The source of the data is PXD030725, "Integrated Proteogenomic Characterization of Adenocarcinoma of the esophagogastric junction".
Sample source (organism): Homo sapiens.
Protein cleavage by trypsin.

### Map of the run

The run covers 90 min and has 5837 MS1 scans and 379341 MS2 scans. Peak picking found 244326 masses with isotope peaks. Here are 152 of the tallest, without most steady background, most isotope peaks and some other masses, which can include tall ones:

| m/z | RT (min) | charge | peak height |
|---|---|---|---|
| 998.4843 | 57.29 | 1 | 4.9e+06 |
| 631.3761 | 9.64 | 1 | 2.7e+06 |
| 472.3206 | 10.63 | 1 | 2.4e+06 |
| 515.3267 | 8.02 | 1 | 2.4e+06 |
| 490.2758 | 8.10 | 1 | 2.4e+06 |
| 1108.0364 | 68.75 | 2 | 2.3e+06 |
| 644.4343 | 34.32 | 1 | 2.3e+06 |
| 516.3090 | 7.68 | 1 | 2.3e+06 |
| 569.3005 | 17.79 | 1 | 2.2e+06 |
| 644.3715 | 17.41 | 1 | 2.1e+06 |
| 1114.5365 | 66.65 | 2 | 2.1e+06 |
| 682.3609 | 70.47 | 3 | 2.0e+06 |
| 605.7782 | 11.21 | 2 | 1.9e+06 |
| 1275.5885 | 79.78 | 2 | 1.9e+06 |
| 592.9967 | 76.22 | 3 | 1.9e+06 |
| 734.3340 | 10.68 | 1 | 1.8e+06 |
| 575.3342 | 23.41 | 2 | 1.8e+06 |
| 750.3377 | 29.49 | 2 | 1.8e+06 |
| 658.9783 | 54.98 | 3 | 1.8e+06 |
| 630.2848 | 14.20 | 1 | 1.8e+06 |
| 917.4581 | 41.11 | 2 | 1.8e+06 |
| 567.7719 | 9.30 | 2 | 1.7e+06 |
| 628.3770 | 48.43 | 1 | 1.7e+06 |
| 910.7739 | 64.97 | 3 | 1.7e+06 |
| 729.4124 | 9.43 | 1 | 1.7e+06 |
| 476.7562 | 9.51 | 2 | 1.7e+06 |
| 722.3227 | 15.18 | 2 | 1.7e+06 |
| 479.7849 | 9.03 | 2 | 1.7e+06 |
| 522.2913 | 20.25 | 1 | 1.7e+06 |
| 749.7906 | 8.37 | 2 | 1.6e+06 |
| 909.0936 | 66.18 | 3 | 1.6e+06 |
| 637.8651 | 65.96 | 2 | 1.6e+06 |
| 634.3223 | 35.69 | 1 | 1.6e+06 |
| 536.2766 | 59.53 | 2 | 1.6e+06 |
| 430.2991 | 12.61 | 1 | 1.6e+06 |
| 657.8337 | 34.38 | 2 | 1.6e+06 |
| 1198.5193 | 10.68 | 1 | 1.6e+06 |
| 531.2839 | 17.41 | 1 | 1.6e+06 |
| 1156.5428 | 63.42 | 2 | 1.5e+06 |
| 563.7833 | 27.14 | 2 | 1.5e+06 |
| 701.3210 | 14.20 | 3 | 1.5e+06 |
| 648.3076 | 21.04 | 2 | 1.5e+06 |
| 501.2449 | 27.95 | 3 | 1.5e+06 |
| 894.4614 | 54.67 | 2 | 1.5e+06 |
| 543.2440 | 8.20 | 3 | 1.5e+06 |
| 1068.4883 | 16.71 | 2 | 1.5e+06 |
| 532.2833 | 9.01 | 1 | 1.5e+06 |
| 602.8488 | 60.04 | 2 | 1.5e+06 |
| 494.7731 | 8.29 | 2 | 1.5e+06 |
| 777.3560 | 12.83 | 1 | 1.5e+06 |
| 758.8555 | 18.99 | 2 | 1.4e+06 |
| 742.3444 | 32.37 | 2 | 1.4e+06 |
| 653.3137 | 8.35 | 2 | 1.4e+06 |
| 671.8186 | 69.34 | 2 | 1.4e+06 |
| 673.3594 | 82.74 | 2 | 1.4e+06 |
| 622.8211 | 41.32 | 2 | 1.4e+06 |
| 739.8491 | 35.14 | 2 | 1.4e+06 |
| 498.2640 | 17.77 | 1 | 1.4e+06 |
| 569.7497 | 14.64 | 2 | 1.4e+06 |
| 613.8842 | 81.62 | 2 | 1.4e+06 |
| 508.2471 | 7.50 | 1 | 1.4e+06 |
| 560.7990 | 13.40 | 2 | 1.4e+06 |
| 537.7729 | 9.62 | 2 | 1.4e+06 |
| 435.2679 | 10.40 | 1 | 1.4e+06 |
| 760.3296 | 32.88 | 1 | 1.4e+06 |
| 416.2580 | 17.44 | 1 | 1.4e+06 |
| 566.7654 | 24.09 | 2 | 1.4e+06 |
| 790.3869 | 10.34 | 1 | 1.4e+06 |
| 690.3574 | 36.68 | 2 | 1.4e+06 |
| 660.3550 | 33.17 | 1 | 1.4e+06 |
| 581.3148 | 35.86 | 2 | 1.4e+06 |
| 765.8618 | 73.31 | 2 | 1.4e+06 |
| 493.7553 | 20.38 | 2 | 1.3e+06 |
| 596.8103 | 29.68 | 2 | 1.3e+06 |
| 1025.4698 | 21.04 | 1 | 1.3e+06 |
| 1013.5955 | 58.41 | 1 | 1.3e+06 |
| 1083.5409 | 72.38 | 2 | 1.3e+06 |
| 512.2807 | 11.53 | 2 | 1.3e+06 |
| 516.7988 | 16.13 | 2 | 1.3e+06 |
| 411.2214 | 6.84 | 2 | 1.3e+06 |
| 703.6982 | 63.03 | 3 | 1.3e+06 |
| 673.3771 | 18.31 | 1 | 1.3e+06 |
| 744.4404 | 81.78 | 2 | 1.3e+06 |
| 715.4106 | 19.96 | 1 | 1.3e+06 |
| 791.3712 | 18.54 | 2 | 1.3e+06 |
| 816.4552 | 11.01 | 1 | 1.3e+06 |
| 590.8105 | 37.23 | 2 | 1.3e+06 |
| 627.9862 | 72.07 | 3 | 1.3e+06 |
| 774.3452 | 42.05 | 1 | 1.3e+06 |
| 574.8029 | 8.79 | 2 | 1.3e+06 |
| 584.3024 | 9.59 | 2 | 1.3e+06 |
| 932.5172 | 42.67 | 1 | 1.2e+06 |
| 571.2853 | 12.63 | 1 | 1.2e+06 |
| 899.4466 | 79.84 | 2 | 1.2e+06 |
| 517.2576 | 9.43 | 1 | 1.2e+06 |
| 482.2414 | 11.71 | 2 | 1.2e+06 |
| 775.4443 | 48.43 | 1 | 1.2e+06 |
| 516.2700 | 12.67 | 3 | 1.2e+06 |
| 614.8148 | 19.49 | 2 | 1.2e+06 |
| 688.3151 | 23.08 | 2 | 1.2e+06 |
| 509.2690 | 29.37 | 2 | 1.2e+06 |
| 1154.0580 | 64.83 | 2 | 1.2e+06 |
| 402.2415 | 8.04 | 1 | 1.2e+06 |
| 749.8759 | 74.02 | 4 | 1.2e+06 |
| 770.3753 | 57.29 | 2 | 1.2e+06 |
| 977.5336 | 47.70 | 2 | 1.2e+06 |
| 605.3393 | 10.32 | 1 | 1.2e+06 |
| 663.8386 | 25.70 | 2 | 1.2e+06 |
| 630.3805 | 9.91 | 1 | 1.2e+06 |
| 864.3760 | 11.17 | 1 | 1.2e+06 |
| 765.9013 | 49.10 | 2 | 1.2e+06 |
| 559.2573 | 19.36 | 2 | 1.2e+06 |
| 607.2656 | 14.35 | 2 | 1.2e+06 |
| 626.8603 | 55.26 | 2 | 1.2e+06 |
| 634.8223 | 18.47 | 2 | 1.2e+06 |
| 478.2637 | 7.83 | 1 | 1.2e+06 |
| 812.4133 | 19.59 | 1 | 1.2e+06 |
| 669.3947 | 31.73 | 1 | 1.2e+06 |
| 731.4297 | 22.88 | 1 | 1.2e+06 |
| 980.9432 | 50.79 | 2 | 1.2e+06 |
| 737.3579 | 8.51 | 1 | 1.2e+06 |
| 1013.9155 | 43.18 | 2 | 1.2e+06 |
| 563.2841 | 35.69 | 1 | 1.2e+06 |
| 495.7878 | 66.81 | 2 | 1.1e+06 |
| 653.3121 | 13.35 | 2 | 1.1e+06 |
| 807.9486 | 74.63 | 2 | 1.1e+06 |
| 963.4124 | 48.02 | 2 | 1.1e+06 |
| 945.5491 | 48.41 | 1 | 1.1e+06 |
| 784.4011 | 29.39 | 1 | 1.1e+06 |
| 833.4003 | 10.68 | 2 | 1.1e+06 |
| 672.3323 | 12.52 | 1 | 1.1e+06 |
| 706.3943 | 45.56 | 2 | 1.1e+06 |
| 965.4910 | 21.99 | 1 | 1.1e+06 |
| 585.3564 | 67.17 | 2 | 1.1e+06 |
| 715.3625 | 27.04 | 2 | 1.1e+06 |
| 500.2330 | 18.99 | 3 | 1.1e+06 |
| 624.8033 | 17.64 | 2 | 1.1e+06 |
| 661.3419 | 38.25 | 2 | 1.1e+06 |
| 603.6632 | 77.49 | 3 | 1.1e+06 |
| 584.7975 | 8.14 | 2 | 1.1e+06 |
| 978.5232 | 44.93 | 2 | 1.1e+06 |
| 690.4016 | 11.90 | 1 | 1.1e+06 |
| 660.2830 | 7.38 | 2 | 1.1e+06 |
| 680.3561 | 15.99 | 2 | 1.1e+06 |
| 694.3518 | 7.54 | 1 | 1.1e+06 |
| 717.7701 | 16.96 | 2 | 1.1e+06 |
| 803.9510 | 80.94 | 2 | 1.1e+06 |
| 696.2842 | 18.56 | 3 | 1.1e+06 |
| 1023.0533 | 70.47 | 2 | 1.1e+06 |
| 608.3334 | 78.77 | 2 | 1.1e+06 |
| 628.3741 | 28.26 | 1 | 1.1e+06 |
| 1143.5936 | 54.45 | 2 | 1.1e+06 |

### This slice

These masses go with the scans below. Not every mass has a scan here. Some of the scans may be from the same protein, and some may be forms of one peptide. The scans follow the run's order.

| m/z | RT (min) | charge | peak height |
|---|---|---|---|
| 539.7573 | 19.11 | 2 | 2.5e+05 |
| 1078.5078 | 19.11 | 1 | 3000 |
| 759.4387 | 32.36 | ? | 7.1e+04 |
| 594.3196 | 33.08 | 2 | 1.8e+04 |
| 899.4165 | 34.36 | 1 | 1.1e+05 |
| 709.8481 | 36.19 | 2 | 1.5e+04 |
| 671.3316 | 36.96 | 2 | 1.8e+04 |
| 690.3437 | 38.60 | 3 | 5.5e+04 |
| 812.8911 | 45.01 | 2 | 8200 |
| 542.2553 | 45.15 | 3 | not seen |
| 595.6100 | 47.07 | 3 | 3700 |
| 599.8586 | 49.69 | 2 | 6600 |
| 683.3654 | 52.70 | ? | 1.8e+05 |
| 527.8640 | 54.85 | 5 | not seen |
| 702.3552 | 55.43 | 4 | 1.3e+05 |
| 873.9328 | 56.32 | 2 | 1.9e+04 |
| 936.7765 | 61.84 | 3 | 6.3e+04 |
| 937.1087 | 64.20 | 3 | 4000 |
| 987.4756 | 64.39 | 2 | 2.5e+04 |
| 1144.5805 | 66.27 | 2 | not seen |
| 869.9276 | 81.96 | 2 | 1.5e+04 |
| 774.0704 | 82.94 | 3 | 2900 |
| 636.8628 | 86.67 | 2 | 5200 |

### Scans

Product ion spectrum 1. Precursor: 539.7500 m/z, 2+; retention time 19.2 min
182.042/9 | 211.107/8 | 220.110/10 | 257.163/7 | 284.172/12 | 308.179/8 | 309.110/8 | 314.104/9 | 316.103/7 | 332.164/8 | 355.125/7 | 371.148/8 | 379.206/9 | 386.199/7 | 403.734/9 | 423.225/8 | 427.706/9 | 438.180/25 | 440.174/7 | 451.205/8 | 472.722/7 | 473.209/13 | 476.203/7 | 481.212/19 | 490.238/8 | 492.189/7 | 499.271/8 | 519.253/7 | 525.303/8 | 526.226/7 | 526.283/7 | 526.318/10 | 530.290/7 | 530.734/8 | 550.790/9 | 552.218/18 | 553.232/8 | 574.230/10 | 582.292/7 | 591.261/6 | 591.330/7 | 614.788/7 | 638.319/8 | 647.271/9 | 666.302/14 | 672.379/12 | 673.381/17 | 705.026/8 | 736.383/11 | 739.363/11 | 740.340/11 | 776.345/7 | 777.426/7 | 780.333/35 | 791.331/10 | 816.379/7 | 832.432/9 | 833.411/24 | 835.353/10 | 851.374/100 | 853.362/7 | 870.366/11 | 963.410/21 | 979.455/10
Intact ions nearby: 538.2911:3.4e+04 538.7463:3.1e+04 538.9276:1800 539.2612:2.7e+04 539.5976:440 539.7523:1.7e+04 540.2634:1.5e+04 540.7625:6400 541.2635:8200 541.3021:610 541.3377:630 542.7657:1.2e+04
Peptide call: VQADLNC(cam)MK
Confidence: 95%
Protein: Beta-1,3-galactosyl-O-glycosyl-glycoprotein beta-1,6-N-acetylglucosaminyltransferase (GCNT1, Q02742)
Peak labels: 211.107 [b2-NH3] | 438.180 [y3] | 481.212 [y8-H2O++] | 552.218 [y4] | 780.333 [y6] | 851.374 [y7]

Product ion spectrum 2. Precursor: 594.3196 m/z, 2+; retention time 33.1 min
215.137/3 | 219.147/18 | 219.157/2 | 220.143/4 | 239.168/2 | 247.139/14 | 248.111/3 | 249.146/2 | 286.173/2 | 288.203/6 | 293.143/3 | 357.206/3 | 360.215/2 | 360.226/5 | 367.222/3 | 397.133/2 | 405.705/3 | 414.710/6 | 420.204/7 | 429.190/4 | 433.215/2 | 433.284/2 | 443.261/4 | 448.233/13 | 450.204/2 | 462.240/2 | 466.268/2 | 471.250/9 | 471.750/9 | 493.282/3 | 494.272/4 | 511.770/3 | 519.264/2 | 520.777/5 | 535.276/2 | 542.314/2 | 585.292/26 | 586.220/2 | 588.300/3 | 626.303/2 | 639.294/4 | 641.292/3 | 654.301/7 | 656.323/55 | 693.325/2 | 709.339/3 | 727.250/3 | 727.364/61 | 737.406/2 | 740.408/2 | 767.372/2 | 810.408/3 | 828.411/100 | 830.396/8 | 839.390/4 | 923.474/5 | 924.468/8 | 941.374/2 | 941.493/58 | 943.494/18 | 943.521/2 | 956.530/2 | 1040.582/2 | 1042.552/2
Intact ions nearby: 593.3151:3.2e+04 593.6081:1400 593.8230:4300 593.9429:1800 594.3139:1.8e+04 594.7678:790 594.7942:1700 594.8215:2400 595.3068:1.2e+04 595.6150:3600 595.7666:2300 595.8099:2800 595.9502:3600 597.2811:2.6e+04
Peptide call: FVLTAAHC(cam)LR
Confidence: 99%
Protein: Myeloblastin (PRTN3, P24158)
Peak labels: 215.137 [int LT] | 219.147 [a2] | 247.139 [b2] | 286.173 [int LTA] | 288.203 [y2] | 360.226 [b3] | 405.705 [y7-H2O++] | 414.710 [y7++] | 443.261 [b4-H2O] | 448.233 [y3] | 462.240 [y8-H2O++] | 471.250 [y8++] | 471.750 [y8++ iso1] | 520.777 [y9++] | 585.292 [y4] | 639.294 [y5-NH3] | 656.323 [y5] | 727.364 [y6] | 740.408 [b7] | 810.408 [y7-H2O] | 828.411 [y7] | 923.474 [y8-H2O] | 924.468 [y8-NH3] | 941.493 [y8]

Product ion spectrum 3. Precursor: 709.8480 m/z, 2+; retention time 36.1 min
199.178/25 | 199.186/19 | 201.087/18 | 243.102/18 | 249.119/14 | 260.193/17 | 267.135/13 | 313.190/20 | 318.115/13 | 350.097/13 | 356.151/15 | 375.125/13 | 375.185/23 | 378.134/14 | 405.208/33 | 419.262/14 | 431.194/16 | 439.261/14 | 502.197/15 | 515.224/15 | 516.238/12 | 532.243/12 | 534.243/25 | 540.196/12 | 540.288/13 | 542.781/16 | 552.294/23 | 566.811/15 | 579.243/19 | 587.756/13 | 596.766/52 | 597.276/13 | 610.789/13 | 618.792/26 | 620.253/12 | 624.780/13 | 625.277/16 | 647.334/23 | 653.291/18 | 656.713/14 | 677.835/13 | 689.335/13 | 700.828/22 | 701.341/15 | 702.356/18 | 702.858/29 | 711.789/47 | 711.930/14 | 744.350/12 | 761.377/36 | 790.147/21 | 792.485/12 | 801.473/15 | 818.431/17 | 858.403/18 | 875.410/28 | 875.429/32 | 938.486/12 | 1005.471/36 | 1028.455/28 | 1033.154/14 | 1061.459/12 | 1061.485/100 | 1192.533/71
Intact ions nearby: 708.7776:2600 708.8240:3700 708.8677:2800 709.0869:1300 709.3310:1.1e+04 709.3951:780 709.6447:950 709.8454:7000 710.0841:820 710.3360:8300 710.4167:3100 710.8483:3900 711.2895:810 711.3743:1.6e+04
Peptide call: LLMGENNLETER
Confidence: 99%
Protein: Beta-1,3-galactosyl-O-glycosyl-glycoprotein beta-1,6-N-acetylglucosaminyltransferase (GCNT1, Q02742)
Peak labels: 199.178 [a2] | 405.208 [y3] | 431.194 [int LMGE] | 516.238 [y4-H2O] | 587.756 [y10-H2O++] | 596.766 [y10++] | 647.334 [y5] | 701.341 [p-NH3++] | 744.350 [y6-NH3] | 761.377 [y6] | 858.403 [y7-NH3] | 875.429 [y7] | 1061.485 [y9] | 1192.533 [y10]

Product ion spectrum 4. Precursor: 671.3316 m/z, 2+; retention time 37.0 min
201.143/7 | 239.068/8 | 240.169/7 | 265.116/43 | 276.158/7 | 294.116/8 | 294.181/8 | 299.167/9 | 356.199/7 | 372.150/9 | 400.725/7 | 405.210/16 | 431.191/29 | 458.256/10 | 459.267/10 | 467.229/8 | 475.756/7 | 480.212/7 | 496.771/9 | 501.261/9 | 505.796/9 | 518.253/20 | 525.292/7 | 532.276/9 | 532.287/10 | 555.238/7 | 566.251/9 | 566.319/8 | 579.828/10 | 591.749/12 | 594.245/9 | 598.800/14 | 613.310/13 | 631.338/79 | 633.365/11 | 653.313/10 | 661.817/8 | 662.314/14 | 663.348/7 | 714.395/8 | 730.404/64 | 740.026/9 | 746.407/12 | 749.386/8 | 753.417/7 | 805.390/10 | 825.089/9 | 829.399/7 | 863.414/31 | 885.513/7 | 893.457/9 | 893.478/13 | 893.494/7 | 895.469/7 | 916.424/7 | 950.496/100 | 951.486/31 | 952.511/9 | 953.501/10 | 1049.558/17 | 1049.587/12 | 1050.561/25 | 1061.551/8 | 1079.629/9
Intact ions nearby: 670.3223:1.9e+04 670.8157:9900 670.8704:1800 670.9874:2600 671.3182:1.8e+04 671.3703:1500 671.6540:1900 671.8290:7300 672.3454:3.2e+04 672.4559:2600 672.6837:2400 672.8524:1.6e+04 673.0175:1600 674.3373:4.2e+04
Peptide call: EYVGYVLQNEK
Confidence: 99%
Protein: Beta-1,3-galactosyl-O-glycosyl-glycoprotein beta-1,6-N-acetylglucosaminyltransferase (GCNT1, Q02742)
Peak labels: 265.116 [a2] | 276.158 [y2] | 372.150 [int QNE] | 431.191 [b4-H2O] | 467.229 [y8-NH3++] | 475.756 [y8++] | 518.253 [y4] | 525.292 [y9++] | 594.245 [b5-H2O] | 631.338 [y5] | 730.404 [y6] | 893.478 [y7] | 950.496 [y8] | 1049.558 [y9]

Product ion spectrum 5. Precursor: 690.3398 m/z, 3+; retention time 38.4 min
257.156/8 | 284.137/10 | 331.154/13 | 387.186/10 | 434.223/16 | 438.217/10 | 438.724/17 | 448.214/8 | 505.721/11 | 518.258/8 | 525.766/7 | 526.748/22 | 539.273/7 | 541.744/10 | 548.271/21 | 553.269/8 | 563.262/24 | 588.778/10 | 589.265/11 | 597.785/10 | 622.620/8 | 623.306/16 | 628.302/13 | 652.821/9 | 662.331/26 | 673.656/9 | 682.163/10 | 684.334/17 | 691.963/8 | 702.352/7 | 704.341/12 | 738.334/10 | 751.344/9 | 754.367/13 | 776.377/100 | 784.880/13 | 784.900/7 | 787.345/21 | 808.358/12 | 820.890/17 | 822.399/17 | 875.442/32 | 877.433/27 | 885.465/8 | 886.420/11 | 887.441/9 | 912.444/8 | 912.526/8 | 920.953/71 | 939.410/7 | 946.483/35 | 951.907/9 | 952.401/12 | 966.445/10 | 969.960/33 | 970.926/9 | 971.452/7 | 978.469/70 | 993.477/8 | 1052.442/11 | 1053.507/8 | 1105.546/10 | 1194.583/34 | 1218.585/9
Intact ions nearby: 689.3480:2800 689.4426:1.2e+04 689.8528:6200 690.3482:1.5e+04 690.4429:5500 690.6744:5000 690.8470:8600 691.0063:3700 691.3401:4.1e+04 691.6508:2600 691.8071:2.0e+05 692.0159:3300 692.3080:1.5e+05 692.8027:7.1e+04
Peptide call: IDSIADHVNSAAVNVEEGTK
Confidence: 99%
Protein: Syntaxin-17 (STX17, P56962)
Peak labels: 387.186 [int DSIA] | 434.223 [y4] | 438.217 [y8++] | 526.748 [b10++] | 553.269 [b11-H2O++] | 563.262 [y5] | 588.778 [b12-H2O++] | 589.265 [b12-NH3++] | 597.785 [b12++] | 662.331 [y6] | 684.334 [p-H2O+++] | 704.341 [b14++] | 776.377 [y7] | 820.890 [y16++] | 875.442 [y8] | 877.433 [y17++] | 912.444 [y18-NH3++] | 920.953 [y18++] | 946.483 [y9] | 969.960 [y19-NH3++] | 978.469 [y19++] | 1194.583 [b12] | 1218.585 [y12]

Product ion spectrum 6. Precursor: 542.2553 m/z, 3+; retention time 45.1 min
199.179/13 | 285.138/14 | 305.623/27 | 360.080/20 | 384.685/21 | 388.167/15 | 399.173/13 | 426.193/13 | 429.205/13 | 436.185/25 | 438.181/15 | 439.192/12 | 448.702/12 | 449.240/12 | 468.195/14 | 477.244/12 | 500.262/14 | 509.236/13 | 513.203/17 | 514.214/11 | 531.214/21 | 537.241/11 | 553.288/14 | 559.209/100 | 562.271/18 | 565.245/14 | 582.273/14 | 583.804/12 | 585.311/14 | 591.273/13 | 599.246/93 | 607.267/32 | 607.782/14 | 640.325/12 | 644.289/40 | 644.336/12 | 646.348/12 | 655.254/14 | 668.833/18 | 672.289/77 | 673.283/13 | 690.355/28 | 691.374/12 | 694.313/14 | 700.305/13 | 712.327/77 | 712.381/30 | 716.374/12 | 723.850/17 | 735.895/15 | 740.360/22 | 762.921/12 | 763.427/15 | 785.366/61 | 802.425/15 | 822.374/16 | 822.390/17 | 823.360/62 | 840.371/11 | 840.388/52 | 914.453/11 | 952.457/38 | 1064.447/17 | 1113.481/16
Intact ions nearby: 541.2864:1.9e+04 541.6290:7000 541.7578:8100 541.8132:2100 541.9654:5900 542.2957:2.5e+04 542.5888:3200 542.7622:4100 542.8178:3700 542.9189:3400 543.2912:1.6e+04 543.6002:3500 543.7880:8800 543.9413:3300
Peptide call: FHNC(cam)LIQLYC(cam)EK
Confidence: 99%
Protein: Vam6/Vps39-like protein (VPS39, Q96JC1)
Peak labels: 285.138 [b2] | 384.685 [b6-NH3++] | 399.173 [b3] | 436.185 [y3] | 448.702 [b7-NH3++] | 477.244 [y7++] | 531.214 [a4] | 559.209 [b4] | 599.246 [y4] | 644.289 [a5] | 655.254 [b5-NH3] | 672.289 [b5] | 694.313 [y5-H2O] | 712.327 [y5] | 785.366 [b6] | 822.374 [y6-H2O] | 823.360 [y6-NH3] | 840.388 [y6]

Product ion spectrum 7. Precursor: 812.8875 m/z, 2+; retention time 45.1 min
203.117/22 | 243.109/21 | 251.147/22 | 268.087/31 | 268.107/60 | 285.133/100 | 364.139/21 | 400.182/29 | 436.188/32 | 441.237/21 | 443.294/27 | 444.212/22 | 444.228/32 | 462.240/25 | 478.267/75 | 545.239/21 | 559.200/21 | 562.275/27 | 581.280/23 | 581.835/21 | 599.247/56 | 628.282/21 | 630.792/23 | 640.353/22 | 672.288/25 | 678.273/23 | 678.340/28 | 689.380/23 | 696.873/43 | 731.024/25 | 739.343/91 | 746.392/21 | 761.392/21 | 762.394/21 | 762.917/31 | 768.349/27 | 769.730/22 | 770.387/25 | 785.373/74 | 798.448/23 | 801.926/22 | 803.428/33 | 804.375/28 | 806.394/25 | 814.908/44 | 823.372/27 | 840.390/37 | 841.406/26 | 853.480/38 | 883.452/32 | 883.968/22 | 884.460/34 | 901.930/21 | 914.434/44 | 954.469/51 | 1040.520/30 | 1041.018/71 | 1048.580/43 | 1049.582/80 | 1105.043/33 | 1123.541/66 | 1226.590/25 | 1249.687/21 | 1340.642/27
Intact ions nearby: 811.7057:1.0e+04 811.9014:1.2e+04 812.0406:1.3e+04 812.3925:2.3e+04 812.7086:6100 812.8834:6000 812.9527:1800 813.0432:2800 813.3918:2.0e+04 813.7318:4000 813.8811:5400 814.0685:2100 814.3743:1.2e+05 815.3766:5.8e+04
Same neutral mass as scan 6, in a different charge state and at about the same time. Recurring here: that scan's b2, b4, b5, b6, y3, y4 and y6.
Peptide call: FHNC(cam)LIQLYC(cam)EK
Confidence: 99%
Protein: Vam6/Vps39-like protein (VPS39, Q96JC1)
Peak labels: 285.133 [b2] | 436.188 [y3] | 559.200 [b4] | 599.247 [y4] | 672.288 [b5] | 739.343 [y11++] | 768.349 [b6-NH3] | 785.373 [b6] | 804.375 [p-NH3++] | 823.372 [y6-NH3] | 840.390 [y6] | 1226.590 [y9] | 1340.642 [y10]

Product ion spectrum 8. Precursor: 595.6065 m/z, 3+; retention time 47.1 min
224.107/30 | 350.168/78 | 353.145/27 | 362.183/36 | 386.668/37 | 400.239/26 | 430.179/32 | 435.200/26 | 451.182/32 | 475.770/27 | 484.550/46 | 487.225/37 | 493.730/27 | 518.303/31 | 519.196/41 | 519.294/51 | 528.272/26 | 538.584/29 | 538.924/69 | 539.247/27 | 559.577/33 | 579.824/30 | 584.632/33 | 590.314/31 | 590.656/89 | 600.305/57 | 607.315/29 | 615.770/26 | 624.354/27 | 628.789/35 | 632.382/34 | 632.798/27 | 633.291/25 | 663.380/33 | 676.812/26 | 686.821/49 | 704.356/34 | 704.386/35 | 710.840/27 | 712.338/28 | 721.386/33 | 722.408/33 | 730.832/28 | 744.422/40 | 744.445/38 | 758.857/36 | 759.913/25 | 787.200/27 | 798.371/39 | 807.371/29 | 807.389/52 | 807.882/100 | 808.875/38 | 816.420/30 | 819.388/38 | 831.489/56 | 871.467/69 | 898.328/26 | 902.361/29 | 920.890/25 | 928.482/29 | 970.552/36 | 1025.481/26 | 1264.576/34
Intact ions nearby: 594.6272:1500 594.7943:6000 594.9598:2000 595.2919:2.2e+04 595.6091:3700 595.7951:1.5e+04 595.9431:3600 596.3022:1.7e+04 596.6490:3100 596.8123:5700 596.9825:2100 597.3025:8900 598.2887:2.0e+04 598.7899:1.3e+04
Peptide call: GNPGSHFC(cam)GGTLIHPSF
Confidence: 99%
Protein: Myeloblastin (PRTN3, P24158)
Peak labels: 350.168 [y3] | 487.225 [y4] | 538.584 [y15+++] | 600.305 [y5] | 686.821 [y12++] | 758.857 [y14++] | 798.371 [y15-H2O++] | 807.389 [y15++] | 871.467 [y8] | 928.482 [y9]

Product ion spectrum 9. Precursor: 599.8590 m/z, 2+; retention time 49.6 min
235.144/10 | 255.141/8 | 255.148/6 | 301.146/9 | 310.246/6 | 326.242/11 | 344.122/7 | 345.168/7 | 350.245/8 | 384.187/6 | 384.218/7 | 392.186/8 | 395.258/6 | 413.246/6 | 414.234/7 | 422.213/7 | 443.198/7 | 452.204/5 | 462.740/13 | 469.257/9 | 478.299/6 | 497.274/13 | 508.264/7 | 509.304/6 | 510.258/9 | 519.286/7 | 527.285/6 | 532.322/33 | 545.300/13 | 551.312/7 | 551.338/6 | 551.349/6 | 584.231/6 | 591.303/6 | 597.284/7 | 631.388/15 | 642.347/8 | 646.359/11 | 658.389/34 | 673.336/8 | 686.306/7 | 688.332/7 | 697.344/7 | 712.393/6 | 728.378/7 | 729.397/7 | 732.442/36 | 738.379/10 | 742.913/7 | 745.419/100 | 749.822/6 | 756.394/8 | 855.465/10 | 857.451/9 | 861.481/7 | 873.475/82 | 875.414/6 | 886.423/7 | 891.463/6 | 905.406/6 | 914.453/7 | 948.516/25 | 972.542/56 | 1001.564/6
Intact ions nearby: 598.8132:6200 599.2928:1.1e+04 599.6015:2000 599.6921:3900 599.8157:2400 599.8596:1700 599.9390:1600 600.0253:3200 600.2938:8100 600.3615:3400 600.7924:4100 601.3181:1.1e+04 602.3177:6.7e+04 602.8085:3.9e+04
Peptide call: LLVQSIELQR
Confidence: 99%
Protein: Vam6/Vps39-like protein (VPS39, Q96JC1)
Peak labels: 326.242 [b3] | 527.285 [y4-H2O] | 545.300 [y4] | 658.389 [y5] | 745.419 [y6] | 855.465 [y7-H2O] | 873.475 [y7] | 972.542 [y8]

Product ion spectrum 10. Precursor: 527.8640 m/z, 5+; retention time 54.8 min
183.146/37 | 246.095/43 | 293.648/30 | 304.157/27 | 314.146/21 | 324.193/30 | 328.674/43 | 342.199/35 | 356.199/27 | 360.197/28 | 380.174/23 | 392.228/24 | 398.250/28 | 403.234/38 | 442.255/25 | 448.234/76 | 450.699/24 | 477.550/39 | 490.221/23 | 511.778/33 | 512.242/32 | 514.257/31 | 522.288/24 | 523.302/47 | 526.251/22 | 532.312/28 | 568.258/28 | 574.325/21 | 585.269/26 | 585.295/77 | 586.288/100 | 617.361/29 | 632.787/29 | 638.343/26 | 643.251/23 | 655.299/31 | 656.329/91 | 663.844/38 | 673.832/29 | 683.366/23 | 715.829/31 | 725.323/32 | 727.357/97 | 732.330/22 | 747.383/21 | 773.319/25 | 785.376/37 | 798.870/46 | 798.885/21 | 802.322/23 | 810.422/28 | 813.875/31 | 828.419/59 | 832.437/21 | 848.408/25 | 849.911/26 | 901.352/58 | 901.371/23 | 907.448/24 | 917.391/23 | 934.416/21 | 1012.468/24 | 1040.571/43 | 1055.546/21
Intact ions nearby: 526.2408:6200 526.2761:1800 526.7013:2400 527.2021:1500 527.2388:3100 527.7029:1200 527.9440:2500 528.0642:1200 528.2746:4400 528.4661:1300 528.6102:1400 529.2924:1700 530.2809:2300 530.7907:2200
Against scan 2, this peptide measures about 1447.66 Da heavier. The peaks in common include that scan's y3, y4, y5, y6 and y7.
Peptide call: PGSHFC(cam)GGTLIHPSFVLTAAHC(cam)LR
Confidence: 90%
Protein: Myeloblastin (PRTN3, P24158)
Peak labels: 328.674 [y5++] | 448.234 [y3] | 511.778 [y9-H2O++] | 526.251 [b5] | 568.258 [y4-NH3] | 585.295 [y4] | 632.787 [b12++] | 656.329 [y5] | 715.829 [b14-H2O++] | 727.357 [y6] | 828.419 [y7] | 901.371 [b9] | 1040.571 [y9] | 1055.546 [y19++]

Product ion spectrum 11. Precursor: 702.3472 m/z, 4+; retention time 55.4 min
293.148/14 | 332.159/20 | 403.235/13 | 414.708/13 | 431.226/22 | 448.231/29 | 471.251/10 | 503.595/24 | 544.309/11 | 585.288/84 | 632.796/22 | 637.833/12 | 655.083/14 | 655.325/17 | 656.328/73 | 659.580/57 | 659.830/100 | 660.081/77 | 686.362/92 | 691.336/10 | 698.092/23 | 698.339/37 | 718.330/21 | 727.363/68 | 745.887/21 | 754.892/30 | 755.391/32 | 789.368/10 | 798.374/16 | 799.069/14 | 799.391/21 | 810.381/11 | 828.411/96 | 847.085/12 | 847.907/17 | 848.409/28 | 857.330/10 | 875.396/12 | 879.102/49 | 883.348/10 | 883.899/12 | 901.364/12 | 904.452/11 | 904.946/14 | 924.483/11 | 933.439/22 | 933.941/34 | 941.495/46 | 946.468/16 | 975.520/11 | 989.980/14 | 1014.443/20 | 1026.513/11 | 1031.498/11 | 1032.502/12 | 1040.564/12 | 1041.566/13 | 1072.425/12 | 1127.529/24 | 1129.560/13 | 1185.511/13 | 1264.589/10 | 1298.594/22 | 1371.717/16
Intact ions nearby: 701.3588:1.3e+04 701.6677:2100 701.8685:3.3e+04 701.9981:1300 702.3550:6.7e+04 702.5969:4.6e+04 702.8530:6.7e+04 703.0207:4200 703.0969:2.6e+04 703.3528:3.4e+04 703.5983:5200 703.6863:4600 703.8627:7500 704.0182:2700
Relative to scan 10, the neutral mass is about 171.08 Da heavier. Recurring here: scan 10's y3, y4, y5, y6, y7 and y9. Shifted by that mass, divided by the ion's charge: scan 10's b9 to 1072.425 (b11 here), b12++ to 718.330 (b14++ here).
Peptide call: GNPGSHFC(cam)GGTLIHPSFVLTAAHC(cam)LR
Confidence: 99%
Protein: Myeloblastin (PRTN3, P24158)
Peak labels: 293.148 [y4++] | 332.159 [int PSF] | 414.708 [y7++] | 431.226 [int PSFV] | 448.231 [y3] | 471.251 [y8++] | 503.595 [y13+++] | 544.309 [int PSFVL] | 585.288 [y4] | 637.833 [y11++] | 656.328 [y5] | 659.580 [y24++++] | 659.830 [y24++++ iso1] | 660.081 [y24++++ iso2] | 686.362 [y12++] | 698.092 [p-NH3++++] | 698.339 [p-NH3++++ iso1] | 718.330 [b14++] | 727.363 [y6] | 745.887 [y13-H2O++] | 754.892 [y13++] | 755.391 [y13++ iso1] | 828.411 [y7] | 857.330 [b8] | 875.396 [b17-NH3++] | 879.102 [y24+++] | 883.899 [b17++] | 933.439 [b18++] | 933.941 [b18++ iso1] | 941.495 [y8] | 975.520 [y18++] | 989.980 [b19++] | 1031.498 [b20-H2O++] | 1040.564 [y9] | 1041.566 [y9 iso1] | 1072.425 [b11] | 1185.511 [b12] | 1298.594 [b13] | 1371.717 [y12]

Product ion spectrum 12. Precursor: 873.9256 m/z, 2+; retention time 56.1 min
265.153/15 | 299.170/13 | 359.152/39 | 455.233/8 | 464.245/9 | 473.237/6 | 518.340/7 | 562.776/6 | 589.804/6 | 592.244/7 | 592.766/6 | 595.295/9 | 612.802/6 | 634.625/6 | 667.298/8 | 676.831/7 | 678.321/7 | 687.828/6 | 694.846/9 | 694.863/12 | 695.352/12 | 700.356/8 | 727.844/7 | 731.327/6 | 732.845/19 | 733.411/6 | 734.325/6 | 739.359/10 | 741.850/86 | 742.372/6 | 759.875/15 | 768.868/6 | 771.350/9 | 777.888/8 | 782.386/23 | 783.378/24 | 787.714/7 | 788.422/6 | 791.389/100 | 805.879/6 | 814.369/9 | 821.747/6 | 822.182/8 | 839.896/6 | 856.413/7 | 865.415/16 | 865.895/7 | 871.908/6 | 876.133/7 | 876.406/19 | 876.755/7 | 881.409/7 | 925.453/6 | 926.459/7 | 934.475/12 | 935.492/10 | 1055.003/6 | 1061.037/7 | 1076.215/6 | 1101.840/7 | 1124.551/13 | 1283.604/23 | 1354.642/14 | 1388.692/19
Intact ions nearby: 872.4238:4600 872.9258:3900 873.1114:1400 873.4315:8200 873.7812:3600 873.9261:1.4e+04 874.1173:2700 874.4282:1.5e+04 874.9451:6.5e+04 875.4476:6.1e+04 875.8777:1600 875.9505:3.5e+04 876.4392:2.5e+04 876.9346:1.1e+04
Peptide call: TQEPTQQHFSVAQVF
Confidence: 99%
Protein: Myeloblastin (PRTN3, P24158)
Peak labels: 265.153 [y2] | 299.170 [int VAQ] | 359.152 [b3] | 464.245 [y4] | 592.766 [b10++] | 667.298 [b6-H2O] | 694.846 [y12++] | 695.352 [y12++ iso1] | 732.845 [b13-H2O++] | 741.850 [b13++] | 782.386 [b14-H2O++] | 791.389 [b14++] | 865.415 [p-NH3++] | 934.475 [y8] | 1283.604 [b11] | 1354.642 [b12] | 1388.692 [y12]

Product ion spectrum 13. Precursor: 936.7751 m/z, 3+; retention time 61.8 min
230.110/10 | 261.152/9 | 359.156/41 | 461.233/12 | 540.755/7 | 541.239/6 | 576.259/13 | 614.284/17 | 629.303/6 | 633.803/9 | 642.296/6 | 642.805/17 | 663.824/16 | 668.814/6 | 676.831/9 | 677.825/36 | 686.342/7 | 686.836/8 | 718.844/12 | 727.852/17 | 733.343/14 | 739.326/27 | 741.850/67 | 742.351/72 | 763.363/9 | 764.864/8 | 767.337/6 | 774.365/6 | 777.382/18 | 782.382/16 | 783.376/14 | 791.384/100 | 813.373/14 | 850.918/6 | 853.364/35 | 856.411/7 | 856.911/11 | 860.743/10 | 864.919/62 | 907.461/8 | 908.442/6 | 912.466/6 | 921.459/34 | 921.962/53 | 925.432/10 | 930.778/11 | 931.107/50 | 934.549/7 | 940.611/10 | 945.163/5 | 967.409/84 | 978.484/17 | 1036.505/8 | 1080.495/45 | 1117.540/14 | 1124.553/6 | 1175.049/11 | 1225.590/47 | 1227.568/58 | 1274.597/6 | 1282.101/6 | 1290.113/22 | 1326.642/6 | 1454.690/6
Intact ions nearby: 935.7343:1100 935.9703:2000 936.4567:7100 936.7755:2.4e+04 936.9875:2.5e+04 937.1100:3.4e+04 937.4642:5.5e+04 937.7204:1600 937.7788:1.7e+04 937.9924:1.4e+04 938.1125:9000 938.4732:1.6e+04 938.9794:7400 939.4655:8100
Compared with scan 12, this peptide measures about 1061.47 Da heavier. Recurring here: that scan's b3, b13++ and b14++. Moved by the same mass, divided by the ion's charge: scan 12's y2 to 1326.642 (y11 here), y12++ to 1225.590 (y21++ here).
Peptide call: TQEPTQQHFSVAQVFLNNYDAENK
Confidence: 99%
Protein: Myeloblastin (PRTN3, P24158)
Peak labels: 230.110 [b2] | 261.152 [y2] | 359.156 [b3] | 461.233 [y4] | 540.755 [y9++] | 576.259 [y5] | 614.284 [y10++] | 633.803 [b11-NH3++] | 642.296 [b11++] | 663.824 [y11++] | 668.814 [b12-H2O++] | 677.825 [b12++] | 718.844 [y12-H2O++] | 727.852 [y12++] | 733.343 [b13-NH3++] | 739.326 [y6] | 741.850 [b13++] | 742.351 [b13++ iso1] | 763.363 [y13++] | 782.382 [b14-H2O++] | 791.384 [b14++] | 813.373 [b7] | 853.364 [y7] | 856.411 [y15++] | 856.911 [y15++ iso1] | 864.919 [b15++] | 912.466 [b16-H2O++] | 921.459 [b16++] | 921.962 [b16++ iso1] | 930.778 [p-H2O+++] | 931.107 [p-NH3+++] | 967.409 [y8] | 978.484 [b17++] | 1080.495 [y9] | 1117.540 [y19-H2O++] | 1225.590 [y21++] | 1227.568 [y10] | 1274.597 [b22++] | 1290.113 [y22++] | 1326.642 [y11] | 1454.690 [y12]

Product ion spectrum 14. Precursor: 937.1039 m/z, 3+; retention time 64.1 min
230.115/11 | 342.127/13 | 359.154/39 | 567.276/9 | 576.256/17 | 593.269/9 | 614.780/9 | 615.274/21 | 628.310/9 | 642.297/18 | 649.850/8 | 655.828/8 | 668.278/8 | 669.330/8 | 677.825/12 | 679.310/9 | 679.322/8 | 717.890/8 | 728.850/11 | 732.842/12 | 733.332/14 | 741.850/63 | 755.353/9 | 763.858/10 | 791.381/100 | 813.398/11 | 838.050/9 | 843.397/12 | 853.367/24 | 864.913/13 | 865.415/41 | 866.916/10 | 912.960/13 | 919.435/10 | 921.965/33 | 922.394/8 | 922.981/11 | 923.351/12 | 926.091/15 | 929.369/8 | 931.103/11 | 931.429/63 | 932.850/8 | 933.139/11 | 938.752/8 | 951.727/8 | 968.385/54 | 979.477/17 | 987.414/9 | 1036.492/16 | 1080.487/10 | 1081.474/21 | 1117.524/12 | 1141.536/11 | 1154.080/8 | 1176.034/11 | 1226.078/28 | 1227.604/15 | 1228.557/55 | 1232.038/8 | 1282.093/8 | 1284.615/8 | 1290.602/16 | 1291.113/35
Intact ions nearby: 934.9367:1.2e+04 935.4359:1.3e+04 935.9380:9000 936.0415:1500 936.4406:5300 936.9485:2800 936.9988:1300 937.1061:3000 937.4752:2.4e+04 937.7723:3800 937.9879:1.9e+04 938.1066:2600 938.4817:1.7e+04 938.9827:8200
Relative to scan 13, this peptide measures about 0.99 Da heavier. The peaks in common include scan 13's b3, b11++, b12++, b13++, b14++, b15++, y5 and y7. Moved by the same mass, divided by the ion's charge: scan 13's y8 to 968.385, y9 to 1081.474, y10 to 1228.557, y10++ to 614.780, y13++ to 763.858.
Peptide call: TQEPTQQHFSVAQVFLN(deam)NYDAENK
Confidence: 90%
Protein: Myeloblastin (PRTN3, P24158)
Peak labels: 230.115 [b2] | 342.127 [b3-NH3] | 359.154 [b3] | 576.256 [y5] | 614.780 [y10++] | 642.297 [b11++] | 668.278 [b6-NH3] | 677.825 [b12++] | 732.842 [b13-H2O++] | 733.332 [b13-NH3++] | 741.850 [b13++] | 755.353 [y13-NH3++] | 763.858 [y13++] | 791.381 [b14++] | 813.398 [y14++] | 853.367 [y7] | 864.913 [b15++] | 912.960 [b16-NH3++] | 931.103 [p-H2O+++] | 931.429 [p-NH3+++] | 968.385 [y8] | 1080.487 [b9-NH3] | 1081.474 [y9] | 1117.524 [b19++] | 1226.078 [y21++] | 1228.557 [y10] | 1282.093 [y22-NH3++] | 1290.602 [y22++] | 1291.113 [y22++ iso1]

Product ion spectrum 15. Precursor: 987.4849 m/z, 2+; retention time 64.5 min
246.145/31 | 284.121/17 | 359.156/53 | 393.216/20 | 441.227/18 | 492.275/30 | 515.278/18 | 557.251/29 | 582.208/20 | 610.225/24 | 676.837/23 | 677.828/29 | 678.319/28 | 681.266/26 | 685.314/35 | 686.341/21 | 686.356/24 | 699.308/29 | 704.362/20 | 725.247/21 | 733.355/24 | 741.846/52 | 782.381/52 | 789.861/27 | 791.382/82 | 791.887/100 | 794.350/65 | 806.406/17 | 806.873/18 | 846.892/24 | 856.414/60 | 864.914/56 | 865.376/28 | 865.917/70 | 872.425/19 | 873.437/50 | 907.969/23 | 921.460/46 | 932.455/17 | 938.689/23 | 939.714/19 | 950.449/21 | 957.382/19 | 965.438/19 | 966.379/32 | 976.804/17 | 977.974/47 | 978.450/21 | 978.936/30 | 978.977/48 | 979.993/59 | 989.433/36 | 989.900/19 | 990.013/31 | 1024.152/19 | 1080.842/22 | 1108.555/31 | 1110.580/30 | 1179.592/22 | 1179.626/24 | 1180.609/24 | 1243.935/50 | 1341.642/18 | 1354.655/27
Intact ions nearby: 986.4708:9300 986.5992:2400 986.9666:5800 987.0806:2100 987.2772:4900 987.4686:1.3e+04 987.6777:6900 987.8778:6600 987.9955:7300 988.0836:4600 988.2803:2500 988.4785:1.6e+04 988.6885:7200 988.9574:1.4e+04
Compared with scan 12, the neutral mass is about 227.12 Da heavier. The peaks in common include that scan's b3, b12, b13++ and b14++. Shifted by that mass: scan 12's y2 to 492.275 (y4 here).
Peptide call: TQEPTQQHFSVAQVFLN
Confidence: 99%
Protein: Myeloblastin (PRTN3, P24158)
Peak labels: 246.145 [y2] | 359.156 [b3] | 393.216 [y3] | 492.275 [y4] | 557.251 [b5] | 677.828 [b12++] | 685.314 [b6] | 741.846 [b13++] | 782.381 [b14-H2O++] | 791.382 [b14++] | 791.887 [b14++ iso1] | 856.414 [b15-NH3++] | 864.914 [b15++] | 921.460 [b16++] | 950.449 [b8] | 978.977 [p-NH3++] | 1354.655 [b12]

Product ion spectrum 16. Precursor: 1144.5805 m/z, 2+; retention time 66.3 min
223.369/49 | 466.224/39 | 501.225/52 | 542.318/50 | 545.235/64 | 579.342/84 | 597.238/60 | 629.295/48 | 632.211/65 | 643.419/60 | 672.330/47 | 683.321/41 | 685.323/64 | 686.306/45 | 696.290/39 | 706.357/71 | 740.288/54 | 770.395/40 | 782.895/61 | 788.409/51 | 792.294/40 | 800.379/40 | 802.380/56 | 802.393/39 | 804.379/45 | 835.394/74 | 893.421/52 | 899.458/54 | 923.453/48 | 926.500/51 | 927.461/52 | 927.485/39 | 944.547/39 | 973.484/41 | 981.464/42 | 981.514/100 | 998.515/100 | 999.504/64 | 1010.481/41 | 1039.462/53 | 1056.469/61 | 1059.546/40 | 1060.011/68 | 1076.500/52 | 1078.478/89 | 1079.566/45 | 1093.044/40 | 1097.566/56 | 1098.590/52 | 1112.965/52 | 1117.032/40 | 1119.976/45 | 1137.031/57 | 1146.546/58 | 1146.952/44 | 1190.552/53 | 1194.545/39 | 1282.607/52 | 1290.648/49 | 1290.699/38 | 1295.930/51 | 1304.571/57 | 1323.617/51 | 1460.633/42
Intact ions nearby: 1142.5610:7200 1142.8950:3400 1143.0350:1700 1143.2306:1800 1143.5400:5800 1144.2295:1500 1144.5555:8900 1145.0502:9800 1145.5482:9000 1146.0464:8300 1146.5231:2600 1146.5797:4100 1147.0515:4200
Peptide call: VAVGQDDLTVVLNEEGIC(cam)TQK
Confidence: 90%
Protein: Vam6/Vps39-like protein (VPS39, Q96JC1)
Peak labels: 685.323 [b7] | 706.357 [y6] | 835.394 [y7] | 899.458 [b9] | 981.464 [y17++] | 998.515 [b10] | 1078.478 [y9] | 1079.566 [b11-H2O] | 1097.566 [b11] | 1290.648 [y11]

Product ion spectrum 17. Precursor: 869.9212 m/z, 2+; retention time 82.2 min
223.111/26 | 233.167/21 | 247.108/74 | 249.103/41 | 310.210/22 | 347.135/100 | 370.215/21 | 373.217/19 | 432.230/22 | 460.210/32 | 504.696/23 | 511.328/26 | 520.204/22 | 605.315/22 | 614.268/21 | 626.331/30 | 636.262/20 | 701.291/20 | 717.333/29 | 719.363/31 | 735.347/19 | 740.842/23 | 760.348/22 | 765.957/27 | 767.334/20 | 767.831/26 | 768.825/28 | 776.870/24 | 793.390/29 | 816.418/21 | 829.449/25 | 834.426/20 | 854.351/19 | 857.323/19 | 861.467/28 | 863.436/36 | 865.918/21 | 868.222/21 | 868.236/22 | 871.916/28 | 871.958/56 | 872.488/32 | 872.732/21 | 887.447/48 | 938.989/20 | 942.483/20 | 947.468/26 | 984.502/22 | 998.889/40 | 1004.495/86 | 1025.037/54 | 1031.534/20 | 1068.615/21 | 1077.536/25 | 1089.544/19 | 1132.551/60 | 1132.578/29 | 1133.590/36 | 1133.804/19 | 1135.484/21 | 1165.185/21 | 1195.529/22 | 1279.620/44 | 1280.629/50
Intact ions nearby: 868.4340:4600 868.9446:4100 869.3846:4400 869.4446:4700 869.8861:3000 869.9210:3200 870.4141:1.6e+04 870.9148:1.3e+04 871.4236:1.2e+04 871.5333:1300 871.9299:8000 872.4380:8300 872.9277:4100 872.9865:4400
Peptide call: SVC(cam)IFGAGDLNWMLR
Confidence: 99%
Protein: Beta-1,3-galactosyl-O-glycosyl-glycoprotein beta-1,6-N-acetylglucosaminyltransferase (GCNT1, Q02742)
Peak labels: 347.135 [b3] | 605.315 [y4] | 717.333 [b7-H2O] | 719.363 [y5] | 735.347 [b7] | 776.870 [y13++] | 947.468 [y7] | 1004.495 [y8] | 1132.551 [y10] | 1279.620 [y11] | 1280.629 [y11 iso1]

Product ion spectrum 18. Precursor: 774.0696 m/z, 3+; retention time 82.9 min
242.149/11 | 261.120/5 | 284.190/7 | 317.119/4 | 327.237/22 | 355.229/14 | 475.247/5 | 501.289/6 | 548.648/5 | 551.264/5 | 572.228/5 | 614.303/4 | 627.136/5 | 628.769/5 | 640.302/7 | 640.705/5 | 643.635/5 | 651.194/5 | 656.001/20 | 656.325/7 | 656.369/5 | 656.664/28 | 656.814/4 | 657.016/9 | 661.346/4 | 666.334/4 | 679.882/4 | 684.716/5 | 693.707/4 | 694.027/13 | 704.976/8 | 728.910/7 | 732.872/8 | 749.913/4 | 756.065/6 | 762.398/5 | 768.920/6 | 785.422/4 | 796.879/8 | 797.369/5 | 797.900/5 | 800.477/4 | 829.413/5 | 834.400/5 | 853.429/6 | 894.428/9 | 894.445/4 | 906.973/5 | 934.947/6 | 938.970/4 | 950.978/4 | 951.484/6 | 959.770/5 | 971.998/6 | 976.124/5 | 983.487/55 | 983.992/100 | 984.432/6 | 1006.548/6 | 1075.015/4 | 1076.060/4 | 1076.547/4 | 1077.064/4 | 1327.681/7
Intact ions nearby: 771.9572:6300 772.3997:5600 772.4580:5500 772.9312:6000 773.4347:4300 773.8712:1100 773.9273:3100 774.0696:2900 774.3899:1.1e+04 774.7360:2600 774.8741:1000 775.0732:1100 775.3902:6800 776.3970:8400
Peptide call: GLAIPYLEHIIHVWEETGSR
Confidence: 90%
Protein: Vam6/Vps39-like protein (VPS39, Q96JC1)
Peak labels: 242.149 [b3] | 327.237 [a4] | 355.229 [b4] | 728.910 [b13++] | 796.879 [y13++] | 853.429 [y14++] | 934.947 [y15++] | 950.978 [b16++] | 951.484 [b16++ iso1] | 983.487 [y16++] | 983.992 [y16++ iso1]

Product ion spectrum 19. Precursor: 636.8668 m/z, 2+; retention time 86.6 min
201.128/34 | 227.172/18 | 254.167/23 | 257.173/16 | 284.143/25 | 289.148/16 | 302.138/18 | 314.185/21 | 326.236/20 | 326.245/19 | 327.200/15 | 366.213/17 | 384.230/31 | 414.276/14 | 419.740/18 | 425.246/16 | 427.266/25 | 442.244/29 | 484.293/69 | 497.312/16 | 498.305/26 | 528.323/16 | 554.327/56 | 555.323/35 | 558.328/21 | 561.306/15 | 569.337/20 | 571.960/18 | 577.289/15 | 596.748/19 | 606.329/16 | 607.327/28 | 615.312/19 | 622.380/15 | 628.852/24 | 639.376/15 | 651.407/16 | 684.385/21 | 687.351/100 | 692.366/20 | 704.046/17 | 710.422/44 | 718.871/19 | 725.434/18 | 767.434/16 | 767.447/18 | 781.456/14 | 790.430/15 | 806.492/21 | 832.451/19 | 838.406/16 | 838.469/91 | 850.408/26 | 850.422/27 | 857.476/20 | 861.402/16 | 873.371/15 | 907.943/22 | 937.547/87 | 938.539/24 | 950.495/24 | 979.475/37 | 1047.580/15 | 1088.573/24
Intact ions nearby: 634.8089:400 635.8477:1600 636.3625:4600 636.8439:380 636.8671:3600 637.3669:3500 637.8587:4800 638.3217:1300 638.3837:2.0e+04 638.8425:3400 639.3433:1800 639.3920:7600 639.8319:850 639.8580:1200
Peptide call: VAGIAAALGGGVLGF
Confidence: 80%
Other candidates: anything else (prob. 20%)
Protein: Syntaxin-17 (STX17, P56962), if the peptide is right
Peak labels: 554.327 [b7] | 606.329 [y7] | 781.456 [b10] | 790.430 [y9] | 838.469 [b11] | 937.547 [b12]

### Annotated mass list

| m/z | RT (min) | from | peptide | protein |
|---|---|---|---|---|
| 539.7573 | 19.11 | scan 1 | VQADLNC(cam)MK | GCNT1 |
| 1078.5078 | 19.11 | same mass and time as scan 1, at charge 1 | VQADLNC(cam)MK | GCNT1 |
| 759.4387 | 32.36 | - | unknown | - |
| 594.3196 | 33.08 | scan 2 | FVLTAAHC(cam)LR | PRTN3 |
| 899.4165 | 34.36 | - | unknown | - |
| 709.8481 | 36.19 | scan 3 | LLMGENNLETER | GCNT1 |
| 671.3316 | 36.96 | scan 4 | EYVGYVLQNEK | GCNT1 |
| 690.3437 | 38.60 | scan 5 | IDSIADHVNSAAVNVEEGTK | STX17 |
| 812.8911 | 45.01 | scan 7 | FHNC(cam)LIQLYC(cam)EK | VPS39 |
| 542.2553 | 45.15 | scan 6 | FHNC(cam)LIQLYC(cam)EK | VPS39 |
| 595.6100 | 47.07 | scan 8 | GNPGSHFC(cam)GGTLIHPSF | PRTN3 |
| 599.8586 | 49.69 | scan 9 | LLVQSIELQR | VPS39 |
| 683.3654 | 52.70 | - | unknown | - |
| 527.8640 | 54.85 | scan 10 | PGSHFC(cam)GGTLIHPSFVLTAAHC(cam)LR | PRTN3 |
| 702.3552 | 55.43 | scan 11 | GNPGSHFC(cam)GGTLIHPSFVLTAAHC(cam)LR | PRTN3 |
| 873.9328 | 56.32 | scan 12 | TQEPTQQHFSVAQVF | PRTN3 |
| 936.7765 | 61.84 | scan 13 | TQEPTQQHFSVAQVFLNNYDAENK | PRTN3 |
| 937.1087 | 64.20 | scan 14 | TQEPTQQHFSVAQVFLN(deam)NYDAENK | PRTN3 |
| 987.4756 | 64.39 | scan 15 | TQEPTQQHFSVAQVFLN | PRTN3 |
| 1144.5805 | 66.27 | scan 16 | VAVGQDDLTVVLNEEGIC(cam)TQK | VPS39 |
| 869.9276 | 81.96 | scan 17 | SVC(cam)IFGAGDLNWMLR | GCNT1 |
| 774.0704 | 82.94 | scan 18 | GLAIPYLEHIIHVWEETGSR | VPS39 |
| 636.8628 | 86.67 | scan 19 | VAGIAAALGGGVLGF (uncertain) | STX17, if the peptide is right |

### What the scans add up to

- Scans 1, 3, 4 and 17: 4 peptides of Beta-1,3-galactosyl-O-glycosyl-glycoprotein beta-1,6-N-acetylglucosaminyltransferase (GCNT1, Q02742). These scans cover residues 193-201, 235-246, 294-304 and 379-393 of its 428 residues.
- Scans 2, 8, 10, 11, 12, 13, 14 and 15: 7 peptides of Myeloblastin (PRTN3, P24158). These scans cover residues 49-74 and 92-115 of its 256 residues.
- Scans 6, 7, 9, 16 and 18: 4 peptides of Vam6/Vps39-like protein (VPS39, Q96JC1). These scans cover residues 218-238, 274-283 and 598-629 of its 886 residues.